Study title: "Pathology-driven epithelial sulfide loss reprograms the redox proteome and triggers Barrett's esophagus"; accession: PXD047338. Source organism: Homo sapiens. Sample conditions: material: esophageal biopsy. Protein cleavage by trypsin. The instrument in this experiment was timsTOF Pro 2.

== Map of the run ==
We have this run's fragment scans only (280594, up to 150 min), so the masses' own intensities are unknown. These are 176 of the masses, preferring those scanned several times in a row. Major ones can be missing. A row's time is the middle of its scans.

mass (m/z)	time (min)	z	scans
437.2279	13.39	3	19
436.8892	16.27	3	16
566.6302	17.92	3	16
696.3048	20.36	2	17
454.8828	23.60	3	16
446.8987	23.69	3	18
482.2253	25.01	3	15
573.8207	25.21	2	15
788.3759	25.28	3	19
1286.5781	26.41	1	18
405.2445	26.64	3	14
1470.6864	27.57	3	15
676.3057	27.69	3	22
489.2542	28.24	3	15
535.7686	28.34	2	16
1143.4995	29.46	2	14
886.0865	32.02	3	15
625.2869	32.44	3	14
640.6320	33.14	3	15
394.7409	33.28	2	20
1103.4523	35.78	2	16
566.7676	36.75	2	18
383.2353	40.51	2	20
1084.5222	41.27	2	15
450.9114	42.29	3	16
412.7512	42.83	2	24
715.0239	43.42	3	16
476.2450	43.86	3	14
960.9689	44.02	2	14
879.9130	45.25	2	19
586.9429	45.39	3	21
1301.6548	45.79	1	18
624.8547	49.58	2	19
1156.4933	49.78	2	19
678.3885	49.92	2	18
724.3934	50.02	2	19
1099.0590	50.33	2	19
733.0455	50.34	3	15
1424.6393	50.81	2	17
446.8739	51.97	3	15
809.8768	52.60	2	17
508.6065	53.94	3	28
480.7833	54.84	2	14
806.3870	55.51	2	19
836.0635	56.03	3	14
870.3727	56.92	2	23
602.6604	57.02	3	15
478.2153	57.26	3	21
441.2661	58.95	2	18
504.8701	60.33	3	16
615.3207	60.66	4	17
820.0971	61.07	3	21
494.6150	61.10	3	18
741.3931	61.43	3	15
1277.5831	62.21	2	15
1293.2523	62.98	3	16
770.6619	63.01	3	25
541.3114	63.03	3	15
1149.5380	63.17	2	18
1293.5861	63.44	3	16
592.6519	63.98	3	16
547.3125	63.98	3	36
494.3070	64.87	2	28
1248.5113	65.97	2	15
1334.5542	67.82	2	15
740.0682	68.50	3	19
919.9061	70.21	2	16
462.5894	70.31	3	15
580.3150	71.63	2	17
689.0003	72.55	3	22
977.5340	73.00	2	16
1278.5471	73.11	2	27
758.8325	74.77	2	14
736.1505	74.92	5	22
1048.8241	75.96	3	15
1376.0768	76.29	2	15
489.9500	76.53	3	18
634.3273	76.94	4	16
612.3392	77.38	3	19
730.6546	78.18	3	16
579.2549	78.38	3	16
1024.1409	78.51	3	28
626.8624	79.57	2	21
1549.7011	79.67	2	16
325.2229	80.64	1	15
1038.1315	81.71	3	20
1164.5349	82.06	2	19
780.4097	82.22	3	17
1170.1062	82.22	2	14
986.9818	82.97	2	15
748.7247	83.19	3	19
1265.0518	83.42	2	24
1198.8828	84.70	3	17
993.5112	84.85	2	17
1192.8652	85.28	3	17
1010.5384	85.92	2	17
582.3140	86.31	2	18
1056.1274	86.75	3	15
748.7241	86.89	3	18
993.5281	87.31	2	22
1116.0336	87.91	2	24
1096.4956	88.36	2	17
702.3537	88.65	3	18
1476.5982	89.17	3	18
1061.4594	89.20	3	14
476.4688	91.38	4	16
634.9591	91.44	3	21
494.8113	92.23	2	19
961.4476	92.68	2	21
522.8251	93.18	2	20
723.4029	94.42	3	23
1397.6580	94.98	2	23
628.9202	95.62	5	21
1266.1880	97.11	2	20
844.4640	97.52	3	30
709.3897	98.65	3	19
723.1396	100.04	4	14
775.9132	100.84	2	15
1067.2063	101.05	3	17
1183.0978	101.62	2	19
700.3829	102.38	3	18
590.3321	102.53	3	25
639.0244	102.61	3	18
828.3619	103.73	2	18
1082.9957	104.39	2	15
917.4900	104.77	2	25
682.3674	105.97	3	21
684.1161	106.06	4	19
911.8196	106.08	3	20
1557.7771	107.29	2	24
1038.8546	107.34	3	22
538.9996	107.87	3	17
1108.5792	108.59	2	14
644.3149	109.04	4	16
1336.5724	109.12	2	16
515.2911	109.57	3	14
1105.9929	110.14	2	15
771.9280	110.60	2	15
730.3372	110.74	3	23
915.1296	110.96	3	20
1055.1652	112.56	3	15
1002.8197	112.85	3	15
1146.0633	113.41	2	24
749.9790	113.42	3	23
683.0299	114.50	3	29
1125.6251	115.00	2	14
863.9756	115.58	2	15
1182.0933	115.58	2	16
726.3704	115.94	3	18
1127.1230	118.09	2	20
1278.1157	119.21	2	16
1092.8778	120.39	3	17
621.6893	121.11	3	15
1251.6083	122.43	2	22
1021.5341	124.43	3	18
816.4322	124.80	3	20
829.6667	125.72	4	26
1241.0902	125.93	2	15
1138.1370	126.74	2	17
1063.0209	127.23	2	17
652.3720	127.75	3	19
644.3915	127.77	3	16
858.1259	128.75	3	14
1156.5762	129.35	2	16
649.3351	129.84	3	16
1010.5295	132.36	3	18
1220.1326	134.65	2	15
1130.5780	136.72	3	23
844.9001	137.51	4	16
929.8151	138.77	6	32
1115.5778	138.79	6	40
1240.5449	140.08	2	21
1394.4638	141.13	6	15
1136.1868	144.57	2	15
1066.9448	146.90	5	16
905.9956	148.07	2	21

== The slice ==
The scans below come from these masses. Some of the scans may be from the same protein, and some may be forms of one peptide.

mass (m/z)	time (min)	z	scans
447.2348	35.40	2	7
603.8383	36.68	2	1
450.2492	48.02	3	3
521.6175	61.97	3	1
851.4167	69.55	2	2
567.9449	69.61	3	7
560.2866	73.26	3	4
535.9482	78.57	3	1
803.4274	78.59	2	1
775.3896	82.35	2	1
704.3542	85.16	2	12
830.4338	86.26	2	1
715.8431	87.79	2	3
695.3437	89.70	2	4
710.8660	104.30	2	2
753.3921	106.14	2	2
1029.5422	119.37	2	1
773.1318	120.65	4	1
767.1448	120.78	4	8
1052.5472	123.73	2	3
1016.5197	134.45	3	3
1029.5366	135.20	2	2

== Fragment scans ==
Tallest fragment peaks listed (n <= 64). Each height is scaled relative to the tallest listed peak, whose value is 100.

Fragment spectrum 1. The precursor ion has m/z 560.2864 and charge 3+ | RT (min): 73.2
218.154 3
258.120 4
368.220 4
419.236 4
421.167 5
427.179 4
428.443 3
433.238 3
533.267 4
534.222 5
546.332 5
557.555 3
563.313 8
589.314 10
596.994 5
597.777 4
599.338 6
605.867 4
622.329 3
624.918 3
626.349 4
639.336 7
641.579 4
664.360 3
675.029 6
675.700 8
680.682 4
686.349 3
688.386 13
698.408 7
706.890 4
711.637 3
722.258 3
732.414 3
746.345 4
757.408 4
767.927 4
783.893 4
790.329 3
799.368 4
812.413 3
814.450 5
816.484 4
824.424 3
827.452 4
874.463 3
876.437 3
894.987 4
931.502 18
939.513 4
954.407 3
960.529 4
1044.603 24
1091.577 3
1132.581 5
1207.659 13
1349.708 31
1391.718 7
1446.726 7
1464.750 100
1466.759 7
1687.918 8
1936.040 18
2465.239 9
Peaks accounted for: 218.154 y2, 589.314 y5, 688.386 y6, 816.484 y7, 931.502 y8, 1044.603 y9, 1207.659 y10, 1349.708 y12, 1464.750 y13, 1446.726 y13-H2O
Peptide matches:
- DVDAAYLN[+0.9840]KVELEAK [0.99]
Protein: Keratin, type II cytoskeletal 4 (KRT4, P19013) (or a close relative), a common contaminant

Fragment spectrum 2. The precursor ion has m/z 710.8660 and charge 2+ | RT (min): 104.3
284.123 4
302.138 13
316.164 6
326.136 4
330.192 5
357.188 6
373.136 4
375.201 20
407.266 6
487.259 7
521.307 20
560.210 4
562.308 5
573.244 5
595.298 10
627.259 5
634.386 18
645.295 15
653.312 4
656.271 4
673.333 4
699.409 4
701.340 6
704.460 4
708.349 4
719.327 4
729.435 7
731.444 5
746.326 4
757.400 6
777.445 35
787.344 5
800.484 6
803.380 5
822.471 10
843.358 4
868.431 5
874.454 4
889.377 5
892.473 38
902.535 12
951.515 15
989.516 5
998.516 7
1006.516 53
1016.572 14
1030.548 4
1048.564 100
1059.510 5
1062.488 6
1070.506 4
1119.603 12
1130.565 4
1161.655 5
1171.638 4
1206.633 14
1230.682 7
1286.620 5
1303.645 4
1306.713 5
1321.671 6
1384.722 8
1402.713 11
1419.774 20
Peaks accounted for: 407.266 y3, 521.307 y4, 634.386 y5, 777.445 y6, 892.473 y7, 1006.516 y8, 1119.603 y9, 1206.633 y10, 1321.671 y11, 302.138 b3, 787.344 b7, 874.454 y7-H2O, 595.298 y10-NH3++, 1303.645 y11-H2O, 284.123 b3-H2O, 627.259 b6-NH3, 373.136 int NDE[+14.0157], 375.201 int INF
Peptide matches:
- VDSLNDE[+14.0157]INFLK [0.90]
Protein: Keratin, type II cytoskeletal 4 (KRT4, P19013) (or a close relative), a common contaminant

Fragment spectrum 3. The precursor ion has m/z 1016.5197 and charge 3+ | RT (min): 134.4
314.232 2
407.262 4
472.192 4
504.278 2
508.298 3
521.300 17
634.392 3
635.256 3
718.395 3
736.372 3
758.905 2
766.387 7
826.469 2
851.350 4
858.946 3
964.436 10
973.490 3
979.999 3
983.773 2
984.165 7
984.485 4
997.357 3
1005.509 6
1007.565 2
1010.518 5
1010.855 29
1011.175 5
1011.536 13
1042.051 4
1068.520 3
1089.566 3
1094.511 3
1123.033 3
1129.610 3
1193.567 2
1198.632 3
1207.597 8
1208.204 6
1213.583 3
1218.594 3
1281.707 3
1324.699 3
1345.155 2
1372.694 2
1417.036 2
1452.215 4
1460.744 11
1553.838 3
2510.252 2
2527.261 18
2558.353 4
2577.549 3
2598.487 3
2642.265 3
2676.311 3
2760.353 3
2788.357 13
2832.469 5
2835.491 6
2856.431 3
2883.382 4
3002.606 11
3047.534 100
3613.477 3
Peaks accounted for: 407.262 y3, 521.300 y4, 634.392 y5, 758.905 y13++, 858.946 y15++, 979.999 y17++, 635.256 b6, 1089.566 b10, 1218.594 b11, 1460.744 b13, 766.387 b14++, 1207.597 b22++, 2527.261 b23, 2788.357 b25, 504.278 y4-NH3, 1198.632 y21-NH3++, 2558.353 y22-H2O, 2510.252 b23-NH3, 1010.518 parent-H2O+++, 1010.855 parent-NH3+++
Peptide matches:
- DVDAAYLNKVELEAKVDSLND[-18.0106]EINFLK [0.10]
- DVDAAYLNKVELEAKVD[-18.0106]SLNDEINFLK [0.10]
- DVDAAYLNKVELEAKVDSLNDE[-18.0106]INFLK [0.10]
- DVDAAYLNKVELEAKVDS[-18.0106]LNDEINFLK [0.10]
The doubt is over which residue is modified.
Protein: Keratin, type II cytoskeletal 4 (KRT4, P19013) (or a close relative), a common contaminant, if the peptide is right

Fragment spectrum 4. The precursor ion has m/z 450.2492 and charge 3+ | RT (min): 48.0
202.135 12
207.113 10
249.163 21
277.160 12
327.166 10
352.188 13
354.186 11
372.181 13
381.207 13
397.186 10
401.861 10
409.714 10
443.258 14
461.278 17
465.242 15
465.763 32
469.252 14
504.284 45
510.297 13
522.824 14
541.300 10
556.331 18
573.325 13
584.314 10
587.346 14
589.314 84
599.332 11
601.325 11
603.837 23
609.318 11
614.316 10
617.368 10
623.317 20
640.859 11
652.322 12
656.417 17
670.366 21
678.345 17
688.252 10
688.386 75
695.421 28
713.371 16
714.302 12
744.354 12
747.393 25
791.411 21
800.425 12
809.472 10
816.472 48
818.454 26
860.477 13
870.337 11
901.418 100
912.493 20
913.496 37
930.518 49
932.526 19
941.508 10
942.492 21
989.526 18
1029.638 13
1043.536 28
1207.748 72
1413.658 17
Relative to scan 1, the neutral mass is about 330.11 Da lighter. The peaks in common include scan 1's y5, y6 and y7.
Peaks accounted for: 589.314 y5, 688.386 y6, 816.472 y7, 930.518 y8, 465.763 y8++, 603.837 y10++, 670.366 y6-H2O, 913.496 y8-NH3
Peptide matches:
- AAYLNKVELEAK [0.80]
Protein: Keratin, type II cytoskeletal 4 (KRT4, P19013) (or a close relative), a common contaminant, if the peptide is right

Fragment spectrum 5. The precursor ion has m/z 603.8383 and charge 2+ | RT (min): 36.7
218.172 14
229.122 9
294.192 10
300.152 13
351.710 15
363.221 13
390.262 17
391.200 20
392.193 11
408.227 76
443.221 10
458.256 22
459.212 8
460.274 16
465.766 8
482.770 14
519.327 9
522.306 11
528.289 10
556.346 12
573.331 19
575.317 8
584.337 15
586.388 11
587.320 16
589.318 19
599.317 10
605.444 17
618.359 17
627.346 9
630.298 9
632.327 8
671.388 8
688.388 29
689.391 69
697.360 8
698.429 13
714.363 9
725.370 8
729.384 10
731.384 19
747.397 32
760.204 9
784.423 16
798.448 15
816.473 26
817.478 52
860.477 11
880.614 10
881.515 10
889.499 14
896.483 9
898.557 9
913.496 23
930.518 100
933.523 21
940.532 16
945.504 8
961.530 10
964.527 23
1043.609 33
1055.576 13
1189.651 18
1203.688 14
Against scan 1, this peptide measures about 472.18 Da lighter. Shared peaks include scan 1's y5, y6 and y7.
Peaks accounted for: 460.274 y4, 589.318 y5, 688.388 y6, 816.473 y7, 930.518 y8, 465.766 y8++, 1043.609 y9, 522.306 y9++, 391.200 b3, 618.359 b5, 747.397 b6, 860.477 b7, 913.496 y8-NH3, 729.384 b6-H2O
Peptide matches:
- YLNKVELEAK [0.99]
Protein: Keratin, type II cytoskeletal 4 (KRT4, P19013) (or a close relative), a common contaminant

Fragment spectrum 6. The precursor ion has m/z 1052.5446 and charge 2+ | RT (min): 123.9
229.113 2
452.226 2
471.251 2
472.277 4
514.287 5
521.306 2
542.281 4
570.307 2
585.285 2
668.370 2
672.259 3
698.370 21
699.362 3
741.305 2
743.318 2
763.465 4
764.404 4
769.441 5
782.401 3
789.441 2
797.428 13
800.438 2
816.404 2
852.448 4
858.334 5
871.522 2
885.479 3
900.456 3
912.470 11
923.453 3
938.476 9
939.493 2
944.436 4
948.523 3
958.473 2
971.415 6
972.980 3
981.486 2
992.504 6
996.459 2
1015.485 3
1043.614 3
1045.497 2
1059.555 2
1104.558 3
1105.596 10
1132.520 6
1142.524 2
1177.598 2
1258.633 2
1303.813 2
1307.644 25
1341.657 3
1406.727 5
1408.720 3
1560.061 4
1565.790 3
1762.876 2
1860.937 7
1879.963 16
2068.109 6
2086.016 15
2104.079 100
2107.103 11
Peaks accounted for: 521.306 y4, 992.504 y8, 1105.596 y9, 1307.644 y11, 1406.727 y12, 1762.876 y15, 938.476 y16++, 471.251 b4, 542.281 b5, 698.370 b6, 797.428 b7, 912.470 b8, 1341.657 b12, 981.486 b9-H2O, 1565.790 b14-H2O, 514.287 a5, 769.441 a7, 2104.079 parent
Peptide matches:
- VELEAK[+27.9949]VDSLNDEINFLK [0.90]
Protein: Keratin, type II cytoskeletal 4 (KRT4, P19013) (or a close relative), a common contaminant

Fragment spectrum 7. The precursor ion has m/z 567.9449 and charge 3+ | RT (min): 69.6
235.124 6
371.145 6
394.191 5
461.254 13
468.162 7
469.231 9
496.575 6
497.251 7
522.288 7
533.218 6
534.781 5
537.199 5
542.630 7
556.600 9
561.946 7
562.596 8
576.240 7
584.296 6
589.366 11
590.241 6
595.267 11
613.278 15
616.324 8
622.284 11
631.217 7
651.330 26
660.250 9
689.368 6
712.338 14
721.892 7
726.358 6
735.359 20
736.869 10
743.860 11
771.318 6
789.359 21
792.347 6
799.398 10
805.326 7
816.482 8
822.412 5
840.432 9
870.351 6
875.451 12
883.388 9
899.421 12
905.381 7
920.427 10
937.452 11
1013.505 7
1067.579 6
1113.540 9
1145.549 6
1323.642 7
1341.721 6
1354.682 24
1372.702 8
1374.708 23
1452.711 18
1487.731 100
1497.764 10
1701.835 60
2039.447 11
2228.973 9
Relative to scan 1, the neutral mass is about 22.98 Da heavier. Shifted by that mass: that scan's y9 to 1067.579, y12 to 1372.702, y13 to 1487.731.
Peaks accounted for: 371.145 y3, 613.278 y5, 712.338 y6, 840.432 y7, 1067.579 y9, 651.330 y11++, 1372.702 y12, 1487.731 y13, 595.267 y5-H2O, 822.412 y7-H2O, 937.452 y8-NH3, 469.231 y8-NH3++, 1354.682 y12-H2O, 735.359 y13-H2O++, 561.946 parent-H2O+++
Peptide matches:
- DVDAAYLNKVELEAK with an aluminium ion in place of three protons (+23.958 Da); the site is not settled [0.90]
Protein: Keratin, type II cytoskeletal 4 (KRT4, P19013) (or a close relative), a common contaminant

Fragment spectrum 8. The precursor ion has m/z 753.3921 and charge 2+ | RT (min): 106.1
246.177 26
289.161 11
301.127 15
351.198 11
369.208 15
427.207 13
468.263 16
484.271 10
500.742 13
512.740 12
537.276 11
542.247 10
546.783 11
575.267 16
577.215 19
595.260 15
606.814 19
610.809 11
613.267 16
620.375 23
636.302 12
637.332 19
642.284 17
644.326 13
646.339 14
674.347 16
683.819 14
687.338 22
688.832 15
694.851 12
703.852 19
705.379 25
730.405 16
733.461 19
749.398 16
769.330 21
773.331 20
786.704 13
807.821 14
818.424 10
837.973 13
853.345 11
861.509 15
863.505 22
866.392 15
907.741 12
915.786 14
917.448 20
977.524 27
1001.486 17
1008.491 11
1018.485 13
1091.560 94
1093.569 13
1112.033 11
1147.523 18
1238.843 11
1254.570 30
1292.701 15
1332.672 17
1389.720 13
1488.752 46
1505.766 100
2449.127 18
Peaks accounted for: 246.177 y2, 620.375 y5, 733.461 y6, 977.524 y8, 1091.560 y9, 646.339 y11++, 703.852 y12++, 773.331 b7, 1147.523 b10, 694.851 b12++, 537.276 y9-H2O++, 637.332 y11-H2O++, 1505.766 parent
Peptide matches:
- VDSLNDEINFLKV [0.99]
Protein: Keratin, type II cytoskeletal 4 (KRT4, P19013) (or a close relative), a common contaminant

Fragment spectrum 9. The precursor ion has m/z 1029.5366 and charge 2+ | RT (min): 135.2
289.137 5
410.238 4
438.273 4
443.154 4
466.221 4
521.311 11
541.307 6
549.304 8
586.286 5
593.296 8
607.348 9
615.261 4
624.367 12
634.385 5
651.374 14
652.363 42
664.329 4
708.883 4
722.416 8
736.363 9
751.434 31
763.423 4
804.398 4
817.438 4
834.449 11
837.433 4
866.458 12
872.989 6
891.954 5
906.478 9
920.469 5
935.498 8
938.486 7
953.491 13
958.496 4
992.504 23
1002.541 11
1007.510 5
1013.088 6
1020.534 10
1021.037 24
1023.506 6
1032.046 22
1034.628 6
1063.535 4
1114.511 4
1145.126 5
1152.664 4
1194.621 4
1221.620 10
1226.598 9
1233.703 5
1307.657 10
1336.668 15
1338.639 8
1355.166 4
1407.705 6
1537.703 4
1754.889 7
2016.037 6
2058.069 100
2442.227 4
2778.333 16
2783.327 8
Peaks accounted for: 521.311 y4, 634.385 y5, 763.423 y6, 992.504 y8, 1307.657 y11, 652.363 b6, 751.434 b7, 866.458 b8, 953.491 b9, 624.367 a6, 1020.534 parent-H2O++, 1021.037 parent-NH3++, 2058.069 parent
Peptide matches:
- VE[-18.0106]LEAKVDSLNDEINFLK [0.20]
- VELE[-18.0106]AKVDSLNDEINFLK [0.20]
The doubt is over which residue is modified.
Protein: Keratin, type II cytoskeletal 4 (KRT4, P19013) (or a close relative), a common contaminant, if the peptide is right

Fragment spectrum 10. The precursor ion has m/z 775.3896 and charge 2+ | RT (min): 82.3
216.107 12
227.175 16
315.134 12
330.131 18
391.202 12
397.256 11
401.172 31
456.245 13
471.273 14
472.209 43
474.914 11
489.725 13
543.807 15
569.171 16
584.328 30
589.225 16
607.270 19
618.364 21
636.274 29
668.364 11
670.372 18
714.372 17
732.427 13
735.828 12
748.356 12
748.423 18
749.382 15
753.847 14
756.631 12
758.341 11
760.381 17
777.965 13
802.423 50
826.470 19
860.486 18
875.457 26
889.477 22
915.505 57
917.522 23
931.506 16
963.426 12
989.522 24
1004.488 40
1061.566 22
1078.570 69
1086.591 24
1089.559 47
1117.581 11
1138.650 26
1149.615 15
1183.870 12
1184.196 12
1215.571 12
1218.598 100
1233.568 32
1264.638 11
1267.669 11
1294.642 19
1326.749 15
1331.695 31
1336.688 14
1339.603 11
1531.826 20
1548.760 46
Peaks accounted for: 802.423 y7, 915.505 y8, 1078.570 y9, 1149.615 y10, 330.131 b3, 401.172 b4, 472.209 b5, 748.356 b7, 1089.559 b10, 1218.598 b11, 1331.695 b12, 670.372 y6-H2O, 1061.566 y9-NH3
Peptide matches:
- DVDAAYLNKVELEA [0.99]
Protein: Keratin, type II cytoskeletal 4 (KRT4, P19013) (or a close relative), a common contaminant

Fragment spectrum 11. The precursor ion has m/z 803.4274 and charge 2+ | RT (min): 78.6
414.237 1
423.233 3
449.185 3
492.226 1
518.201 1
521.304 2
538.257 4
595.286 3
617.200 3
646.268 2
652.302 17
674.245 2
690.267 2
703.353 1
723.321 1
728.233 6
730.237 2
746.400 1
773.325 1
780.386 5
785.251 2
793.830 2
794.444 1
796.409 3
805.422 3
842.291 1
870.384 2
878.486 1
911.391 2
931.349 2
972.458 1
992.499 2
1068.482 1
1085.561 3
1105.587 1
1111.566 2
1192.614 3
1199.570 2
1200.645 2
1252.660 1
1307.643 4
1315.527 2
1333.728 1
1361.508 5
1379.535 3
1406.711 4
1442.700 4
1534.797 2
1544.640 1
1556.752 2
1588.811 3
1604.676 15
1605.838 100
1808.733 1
Against scan 6, the neutral mass is about 498.23 Da lighter. Recurring here: that scan's y4, y8, y9, y11 and y12. Moved by the same mass: scan 6's b8 to 414.237 (b4 here).
Peaks accounted for: 521.304 y4, 992.499 y8, 1105.587 y9, 1192.614 y10, 1307.643 y11, 1406.711 y12, 1534.797 y13, 414.237 b4, 972.458 b9, 1199.570 b11, 746.400 y6-NH3, 1442.700 b13-NH3, 1605.838 parent
Peptide matches:
- AKVDSLNDEINFLK [0.90]
Protein: Keratin, type II cytoskeletal 4 (KRT4, P19013) (or a close relative), a common contaminant

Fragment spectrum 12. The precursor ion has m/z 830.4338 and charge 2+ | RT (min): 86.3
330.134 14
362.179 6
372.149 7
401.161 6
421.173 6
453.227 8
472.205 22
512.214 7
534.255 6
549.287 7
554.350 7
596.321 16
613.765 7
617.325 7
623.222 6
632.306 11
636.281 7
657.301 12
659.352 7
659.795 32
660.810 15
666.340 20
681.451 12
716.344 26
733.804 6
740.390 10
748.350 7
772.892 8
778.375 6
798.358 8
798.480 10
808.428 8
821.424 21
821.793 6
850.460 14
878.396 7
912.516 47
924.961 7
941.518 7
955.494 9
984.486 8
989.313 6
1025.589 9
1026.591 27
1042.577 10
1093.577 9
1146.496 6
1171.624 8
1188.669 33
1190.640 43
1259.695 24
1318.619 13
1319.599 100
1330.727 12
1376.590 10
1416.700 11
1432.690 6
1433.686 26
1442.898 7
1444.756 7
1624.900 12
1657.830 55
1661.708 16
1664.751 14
Peaks accounted for: 798.480 y7, 912.516 y8, 1025.589 y9, 1188.669 y10, 1259.695 y11, 1330.727 y12, 330.134 b3, 401.161 b4, 472.205 b5, 748.350 b7, 666.340 b12++, 1171.624 y10-NH3, 821.424 parent-H2O++, 421.173 int DAAY
Peptide matches:
- DVDAAYLNKVELE[-18.0106]AK [0.15]
- DVDAAYLNKVE[-18.0106]LEAK [0.10]
The doubt is over which residue is modified.
Protein: Keratin, type II cytoskeletal 4 (KRT4, P19013) (or a close relative), a common contaminant, if the peptide is right

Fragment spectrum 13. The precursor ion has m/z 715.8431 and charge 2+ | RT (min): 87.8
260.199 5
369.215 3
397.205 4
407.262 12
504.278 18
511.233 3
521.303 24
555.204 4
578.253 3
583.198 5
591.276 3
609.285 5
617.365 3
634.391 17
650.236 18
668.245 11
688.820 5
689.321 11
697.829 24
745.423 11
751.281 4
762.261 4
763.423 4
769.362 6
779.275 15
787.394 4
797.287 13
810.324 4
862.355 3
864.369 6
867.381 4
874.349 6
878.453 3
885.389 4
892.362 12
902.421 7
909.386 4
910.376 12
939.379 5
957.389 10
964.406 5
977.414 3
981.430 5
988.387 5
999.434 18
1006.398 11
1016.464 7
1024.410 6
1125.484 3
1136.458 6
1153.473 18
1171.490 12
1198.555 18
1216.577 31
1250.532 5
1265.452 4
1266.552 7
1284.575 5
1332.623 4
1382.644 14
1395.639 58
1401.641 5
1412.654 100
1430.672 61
Compared with scan 2, the neutral mass is about 9.95 Da heavier. The peaks in common include that scan's y3, y4 and y5. Moved by the same mass: scan 2's b7 to 797.287, y7 to 902.421, y8 to 1016.464, y10 to 1216.577.
Peaks accounted for: 260.199 y2, 407.262 y3, 521.303 y4, 634.391 y5, 763.423 y6, 902.421 y7, 1016.464 y8, 1216.577 y10, 668.245 b6, 797.287 b7, 910.376 b8, 1024.410 b9, 1171.490 b10, 1284.575 b11, 504.278 y4-NH3, 617.365 y5-NH3, 745.423 y6-H2O, 885.389 y7-NH3, 999.434 y8-NH3, 1198.555 y10-H2O, 397.205 b4-H2O, 650.236 b6-H2O, 779.275 b7-H2O, 892.362 b8-H2O, 1006.398 b9-H2O, 1153.473 b10-H2O, 1266.552 b11-H2O, 1430.672 parent
Peptide matches:
- VDSLNDEINFLK and an aluminium ion in place of three protons (+23.958 Da), position not fixed by the fragments [0.90]
Protein: Keratin, type II cytoskeletal 4 (KRT4, P19013) (or a close relative), a common contaminant

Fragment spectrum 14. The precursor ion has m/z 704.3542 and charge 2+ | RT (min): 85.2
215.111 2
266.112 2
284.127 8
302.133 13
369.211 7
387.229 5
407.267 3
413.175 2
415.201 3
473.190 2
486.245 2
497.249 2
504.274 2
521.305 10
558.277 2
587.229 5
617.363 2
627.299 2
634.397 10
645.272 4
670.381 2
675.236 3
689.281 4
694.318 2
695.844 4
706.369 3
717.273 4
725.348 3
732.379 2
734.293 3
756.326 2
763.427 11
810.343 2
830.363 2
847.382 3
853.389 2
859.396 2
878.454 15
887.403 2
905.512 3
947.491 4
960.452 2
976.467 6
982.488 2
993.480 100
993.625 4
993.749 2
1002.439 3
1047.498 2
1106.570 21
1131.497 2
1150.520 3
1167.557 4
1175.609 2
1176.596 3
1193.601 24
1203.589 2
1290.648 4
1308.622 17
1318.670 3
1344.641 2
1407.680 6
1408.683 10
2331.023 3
Relative to scan 2, the neutral mass is about 13.02 Da lighter. The peaks in common include scan 2's b3, y3, y4 and y5. Moved by the same mass: that scan's y8 to 993.480, y9 to 1106.570, y10 to 1193.601, y11 to 1308.622.
Peaks accounted for: 407.267 y3, 521.305 y4, 634.397 y5, 763.427 y6, 878.454 y7, 993.480 y8, 497.249 y8++, 1106.570 y9, 1193.601 y10, 1308.622 y11, 302.133 b3, 645.272 b6, 887.403 b8, 504.274 y4-NH3, 617.363 y5-NH3, 976.467 y8-NH3, 1175.609 y10-H2O, 1176.596 y10-NH3, 284.127 b3-H2O, 1131.497 b10-NH3, 859.396 a8, 695.844 parent-NH3++, 473.190 int LN[+0.9840]DE
Peptide matches:
- VDSLN[+0.9840]DEINFLK [0.99]
Protein: Keratin, type II cytoskeletal 4 (KRT4, P19013) (or a close relative), a common contaminant

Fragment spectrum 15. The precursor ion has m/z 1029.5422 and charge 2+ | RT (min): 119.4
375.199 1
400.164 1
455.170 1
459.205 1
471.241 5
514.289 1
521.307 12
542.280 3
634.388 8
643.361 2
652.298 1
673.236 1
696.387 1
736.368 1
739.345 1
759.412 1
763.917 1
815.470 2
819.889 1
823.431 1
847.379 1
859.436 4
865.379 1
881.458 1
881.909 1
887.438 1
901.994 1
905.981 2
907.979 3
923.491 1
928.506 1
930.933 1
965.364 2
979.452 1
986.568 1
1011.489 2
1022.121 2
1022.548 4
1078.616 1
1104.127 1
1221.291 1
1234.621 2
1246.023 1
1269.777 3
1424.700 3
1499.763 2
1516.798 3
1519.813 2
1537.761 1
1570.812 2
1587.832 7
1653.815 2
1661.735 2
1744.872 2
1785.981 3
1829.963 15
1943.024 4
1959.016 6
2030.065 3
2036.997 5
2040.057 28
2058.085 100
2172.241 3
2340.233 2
Peaks accounted for: 521.307 y4, 634.388 y5, 1516.798 y13, 1587.832 y14, 1829.963 y16, 1959.016 y17, 471.241 b4, 542.280 b5, 1424.700 b13, 1537.761 b14, 1499.763 y13-NH3, 1570.812 y14-NH3, 514.289 a5, 375.199 int INF
Peptide matches:
- VELEAKVD[-18.0106]SLNDEINFLK [0.10]
- VELEAKVDSLND[-18.0106]EINFLK [0.10]
- VELEAKVDSLNDE[-18.0106]INFLK [0.10]
- VELEAKVDS[-18.0106]LNDEINFLK [0.05]
The doubt is over which residue is modified.
Protein: Keratin, type II cytoskeletal 4 (KRT4, P19013) (or a close relative), a common contaminant, if the peptide is right

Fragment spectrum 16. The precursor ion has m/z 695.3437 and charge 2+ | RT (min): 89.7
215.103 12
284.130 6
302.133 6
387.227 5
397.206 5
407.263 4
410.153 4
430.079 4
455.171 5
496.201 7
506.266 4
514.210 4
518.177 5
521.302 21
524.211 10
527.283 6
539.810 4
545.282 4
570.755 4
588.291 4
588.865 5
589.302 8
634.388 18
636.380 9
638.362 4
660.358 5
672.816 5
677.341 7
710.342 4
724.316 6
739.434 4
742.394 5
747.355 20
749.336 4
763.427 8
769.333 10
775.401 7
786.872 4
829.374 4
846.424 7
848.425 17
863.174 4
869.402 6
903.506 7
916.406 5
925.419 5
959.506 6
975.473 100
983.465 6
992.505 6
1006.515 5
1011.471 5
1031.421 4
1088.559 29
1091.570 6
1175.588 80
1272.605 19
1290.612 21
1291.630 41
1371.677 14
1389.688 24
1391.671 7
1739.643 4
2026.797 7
Relative to scan 14, this peptide measures about 18.02 Da lighter. Recurring here: scan 14's b3, y3, y4, y5 and y6. Shifted by that mass: that scan's y8 to 975.473, y9 to 1088.559, y10 to 1175.588, y11 to 1290.612.
Peaks accounted for: 407.263 y3, 521.302 y4, 634.388 y5, 763.427 y6, 975.473 y8, 1088.559 y9, 1175.588 y10, 588.291 y10++, 1290.612 y11, 215.103 b2, 302.133 b3, 1272.605 y11-H2O, 397.206 b4-H2O, 1389.688 parent
Peptide matches:
- VDSLN[-17.0265]DEINFLK [0.75]
Protein: Keratin, type II cytoskeletal 4 (KRT4, P19013) (or a close relative), a common contaminant, if the peptide is right

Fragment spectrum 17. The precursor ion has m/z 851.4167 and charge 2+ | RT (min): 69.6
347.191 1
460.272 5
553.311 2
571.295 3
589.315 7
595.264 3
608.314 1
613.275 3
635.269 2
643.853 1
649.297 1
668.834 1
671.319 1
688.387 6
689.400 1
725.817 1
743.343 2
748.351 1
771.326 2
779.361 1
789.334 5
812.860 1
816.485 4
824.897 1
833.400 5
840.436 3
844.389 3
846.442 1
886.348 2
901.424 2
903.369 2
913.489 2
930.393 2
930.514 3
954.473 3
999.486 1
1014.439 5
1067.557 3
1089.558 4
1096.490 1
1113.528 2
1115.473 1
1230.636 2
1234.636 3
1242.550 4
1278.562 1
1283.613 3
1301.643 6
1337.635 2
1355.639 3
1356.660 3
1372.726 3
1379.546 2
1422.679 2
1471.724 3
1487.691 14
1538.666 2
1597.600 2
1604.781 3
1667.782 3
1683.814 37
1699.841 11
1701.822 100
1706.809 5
Peaks accounted for: none made
Peptide matches: no confident match

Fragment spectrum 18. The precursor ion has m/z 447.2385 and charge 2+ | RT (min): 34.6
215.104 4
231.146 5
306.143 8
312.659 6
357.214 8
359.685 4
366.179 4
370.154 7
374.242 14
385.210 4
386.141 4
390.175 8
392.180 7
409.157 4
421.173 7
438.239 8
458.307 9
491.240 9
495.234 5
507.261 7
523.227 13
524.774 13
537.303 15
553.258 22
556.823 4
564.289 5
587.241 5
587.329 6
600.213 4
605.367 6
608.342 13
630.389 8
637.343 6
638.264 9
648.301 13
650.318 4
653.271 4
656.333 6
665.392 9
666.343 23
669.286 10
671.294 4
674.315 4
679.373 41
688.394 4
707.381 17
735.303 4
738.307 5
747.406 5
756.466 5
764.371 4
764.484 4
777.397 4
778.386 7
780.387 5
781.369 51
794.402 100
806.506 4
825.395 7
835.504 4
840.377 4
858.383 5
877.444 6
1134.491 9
Peaks accounted for: 374.242 y3, 537.303 y4, 608.342 y5, 679.373 y6, 794.402 y7, 215.104 b2, 357.214 y3-NH3, 438.239 parent-H2O++, 306.143 int AAY, 421.173 int DAAY
Peptide matches:
- VDAAYLNK [0.99]
Protein: Keratin, type II cytoskeletal 4 (KRT4, P19013) (or a close relative), a common contaminant

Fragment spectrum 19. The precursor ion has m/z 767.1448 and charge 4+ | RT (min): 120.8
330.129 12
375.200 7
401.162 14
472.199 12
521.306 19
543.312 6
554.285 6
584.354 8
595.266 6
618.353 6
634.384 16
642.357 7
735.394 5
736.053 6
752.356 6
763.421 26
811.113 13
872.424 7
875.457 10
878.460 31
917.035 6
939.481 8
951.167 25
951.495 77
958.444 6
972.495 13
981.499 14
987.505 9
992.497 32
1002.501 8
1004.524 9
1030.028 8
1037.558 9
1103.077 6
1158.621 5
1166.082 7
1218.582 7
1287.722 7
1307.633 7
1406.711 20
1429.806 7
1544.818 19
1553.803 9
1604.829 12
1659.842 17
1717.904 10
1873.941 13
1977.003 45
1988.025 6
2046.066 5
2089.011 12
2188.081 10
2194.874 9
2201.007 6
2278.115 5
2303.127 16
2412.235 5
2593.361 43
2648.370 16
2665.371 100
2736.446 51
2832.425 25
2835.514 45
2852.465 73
Relative to scan 11, this peptide measures about 1459.71 Da heavier. Recurring here: that scan's y4, y8, y11 and y12. Moved by the same mass: that scan's b4 to 1873.941 (b17 here).
Peaks accounted for: 521.306 y4, 634.384 y5, 763.421 y6, 878.460 y7, 992.497 y8, 1307.633 y11, 1406.711 y12, 1977.003 y17, 735.394 y19+++, 811.113 y21+++, 2665.371 y23, 2736.446 y24, 951.167 y25+++, 330.129 b3, 401.162 b4, 472.199 b5, 1218.582 b11, 1659.842 b15, 1873.941 b17, 1037.558 b19++, 2188.081 b20, 2303.127 b21, 1030.028 y18-NH3++, 2648.370 y23-NH3, 972.495 b9-H2O, 375.200 int INF, 951.495 y25+++ isotope
Peptide matches:
- DVDAAYLNKVELEAKVDSLNDEINFLK [0.99]
Protein: Keratin, type II cytoskeletal 4 (KRT4, P19013) (or a close relative), a common contaminant

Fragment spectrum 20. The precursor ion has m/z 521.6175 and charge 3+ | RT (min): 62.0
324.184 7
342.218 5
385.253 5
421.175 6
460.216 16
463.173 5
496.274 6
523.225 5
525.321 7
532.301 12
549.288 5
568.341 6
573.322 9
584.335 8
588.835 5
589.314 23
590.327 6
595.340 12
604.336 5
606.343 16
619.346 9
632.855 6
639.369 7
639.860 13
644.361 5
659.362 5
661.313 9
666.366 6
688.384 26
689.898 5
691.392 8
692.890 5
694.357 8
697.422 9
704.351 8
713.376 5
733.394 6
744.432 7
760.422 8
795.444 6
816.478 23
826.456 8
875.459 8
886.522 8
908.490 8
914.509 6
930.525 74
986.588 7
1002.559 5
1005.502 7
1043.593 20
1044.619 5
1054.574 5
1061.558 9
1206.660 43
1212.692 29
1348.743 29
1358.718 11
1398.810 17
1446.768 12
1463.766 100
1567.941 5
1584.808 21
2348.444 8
Against scan 5, the neutral mass is about 356.17 Da heavier. Shared peaks include that scan's y5, y6, y7, y8 and y9.
Peaks accounted for: 589.314 y5, 688.384 y6, 816.478 y7, 930.525 y8, 1043.593 y9, 1206.660 y10, 1348.743 y12, 1463.766 y13, 875.459 b8, 666.366 y12-NH3++
Peptide matches:
- VDAAYLNKVELEAK [0.99]
Protein: Keratin, type II cytoskeletal 4 (KRT4, P19013) (or a close relative), a common contaminant

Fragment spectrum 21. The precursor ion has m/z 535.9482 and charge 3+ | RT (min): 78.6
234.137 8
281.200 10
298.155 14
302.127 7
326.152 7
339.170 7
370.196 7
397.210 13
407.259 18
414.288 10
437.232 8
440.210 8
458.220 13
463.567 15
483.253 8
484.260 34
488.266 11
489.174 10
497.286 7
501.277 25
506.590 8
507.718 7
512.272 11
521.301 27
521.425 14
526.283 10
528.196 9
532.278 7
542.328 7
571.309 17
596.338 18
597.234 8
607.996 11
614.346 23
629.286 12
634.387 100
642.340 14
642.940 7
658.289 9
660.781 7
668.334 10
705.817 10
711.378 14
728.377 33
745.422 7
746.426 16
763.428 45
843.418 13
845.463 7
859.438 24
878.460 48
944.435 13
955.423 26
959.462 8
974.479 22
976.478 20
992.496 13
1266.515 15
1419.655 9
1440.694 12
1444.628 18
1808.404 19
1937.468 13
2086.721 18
Relative to scan 19, this peptide measures about 1459.73 Da lighter. Shared peaks include that scan's y4, y5, y6, y7 and y8. Moved by the same mass: that scan's b21 to 843.418 (b8 here).
Peaks accounted for: 407.259 y3, 521.301 y4, 634.387 y5, 763.428 y6, 878.460 y7, 992.496 y8, 512.272 y13+++, 614.346 b6, 728.377 b7, 843.418 b8, 745.422 y6-H2O, 974.479 y8-H2O, 281.200 b3-H2O, 397.210 b4-NH3, 483.253 b5-H2O, 596.338 b6-H2O, 955.423 b9-NH3
Peptide matches:
- AKVDSLNDEINFLK [0.90]
Protein: Keratin, type II cytoskeletal 4 (KRT4, P19013) (or a close relative), a common contaminant

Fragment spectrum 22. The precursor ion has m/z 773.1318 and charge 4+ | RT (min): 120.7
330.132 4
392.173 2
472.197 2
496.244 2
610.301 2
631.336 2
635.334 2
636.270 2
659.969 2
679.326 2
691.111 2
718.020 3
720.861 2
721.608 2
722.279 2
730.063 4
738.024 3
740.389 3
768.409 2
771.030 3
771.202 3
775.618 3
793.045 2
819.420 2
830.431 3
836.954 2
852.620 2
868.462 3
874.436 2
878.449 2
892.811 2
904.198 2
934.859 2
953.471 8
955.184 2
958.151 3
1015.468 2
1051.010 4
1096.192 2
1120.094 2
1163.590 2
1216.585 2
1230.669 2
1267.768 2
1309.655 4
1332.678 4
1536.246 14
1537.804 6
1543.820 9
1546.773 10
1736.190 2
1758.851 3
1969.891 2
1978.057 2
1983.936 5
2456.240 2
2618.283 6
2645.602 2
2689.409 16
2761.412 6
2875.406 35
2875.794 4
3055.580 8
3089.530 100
Peaks accounted for: none made
Peptide matches: no reliable match

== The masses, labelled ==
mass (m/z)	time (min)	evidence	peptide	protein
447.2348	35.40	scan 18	VDAAYLNK	KRT4 (or a close relative), a contaminant
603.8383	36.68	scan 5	YLNKVELEAK	KRT4 (or a close relative), a contaminant
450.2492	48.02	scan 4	AAYLNKVELEAK (uncertain)	KRT4 (or a close relative), a contaminant, if the peptide is right
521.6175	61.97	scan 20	VDAAYLNKVELEAK	KRT4 (or a close relative), a contaminant
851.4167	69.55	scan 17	not assigned	-
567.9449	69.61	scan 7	DVDAAYLNKVELEAK with an aluminium ion in place of three protons (+23.958 Da) (unlocalised)	KRT4 (or a close relative), a contaminant
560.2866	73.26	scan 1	DVDAAYLN[+0.9840]KVELEAK	KRT4 (or a close relative), a contaminant
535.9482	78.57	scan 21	AKVDSLNDEINFLK	KRT4 (or a close relative), a contaminant
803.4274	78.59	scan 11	AKVDSLNDEINFLK	KRT4 (or a close relative), a contaminant
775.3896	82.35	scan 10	DVDAAYLNKVELEA	KRT4 (or a close relative), a contaminant
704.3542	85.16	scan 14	VDSLN[+0.9840]DEINFLK	KRT4 (or a close relative), a contaminant
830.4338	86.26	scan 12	DVDAAYLNKVELE[-18.0106]AK (only a guess)	KRT4 (or a close relative), a contaminant, if the peptide is right
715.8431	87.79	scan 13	VDSLNDEINFLK plus an aluminium ion in place of three protons (+23.958 Da), site not determined	KRT4 (or a close relative), a contaminant
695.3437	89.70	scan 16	VDSLN[-17.0265]DEINFLK (uncertain)	KRT4 (or a close relative), a contaminant, if the peptide is right
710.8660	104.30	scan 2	VDSLNDE[+14.0157]INFLK	KRT4 (or a close relative), a contaminant
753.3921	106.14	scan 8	VDSLNDEINFLKV	KRT4 (or a close relative), a contaminant
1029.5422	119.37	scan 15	VELEAKVD[-18.0106]SLNDEINFLK (only a guess)	KRT4 (or a close relative), a contaminant, if the peptide is right
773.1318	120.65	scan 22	not assigned	-
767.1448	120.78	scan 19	DVDAAYLNKVELEAKVDSLNDEINFLK	KRT4 (or a close relative), a contaminant
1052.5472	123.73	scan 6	VELEAK[+27.9949]VDSLNDEINFLK	KRT4 (or a close relative), a contaminant
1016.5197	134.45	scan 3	DVDAAYLNKVELEAKVDSLND[-18.0106]EINFLK (only a guess)	KRT4 (or a close relative), a contaminant, if the peptide is right
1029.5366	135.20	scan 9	VE[-18.0106]LEAKVDSLNDEINFLK (only a guess)	KRT4 (or a close relative), a contaminant, if the peptide is right

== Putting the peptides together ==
- Scans 1, 2, 5, 6, 7, 8, 10, 11, 13, 14, 18, 19, 20 and 21: 10 peptides of Keratin, type II cytoskeletal 4 (KRT4, P19013), a common contaminant. These scans cover residues 247-274 of its 520 residues. Scans 3, 4, 9, 12, 15 and 16 may belong here too.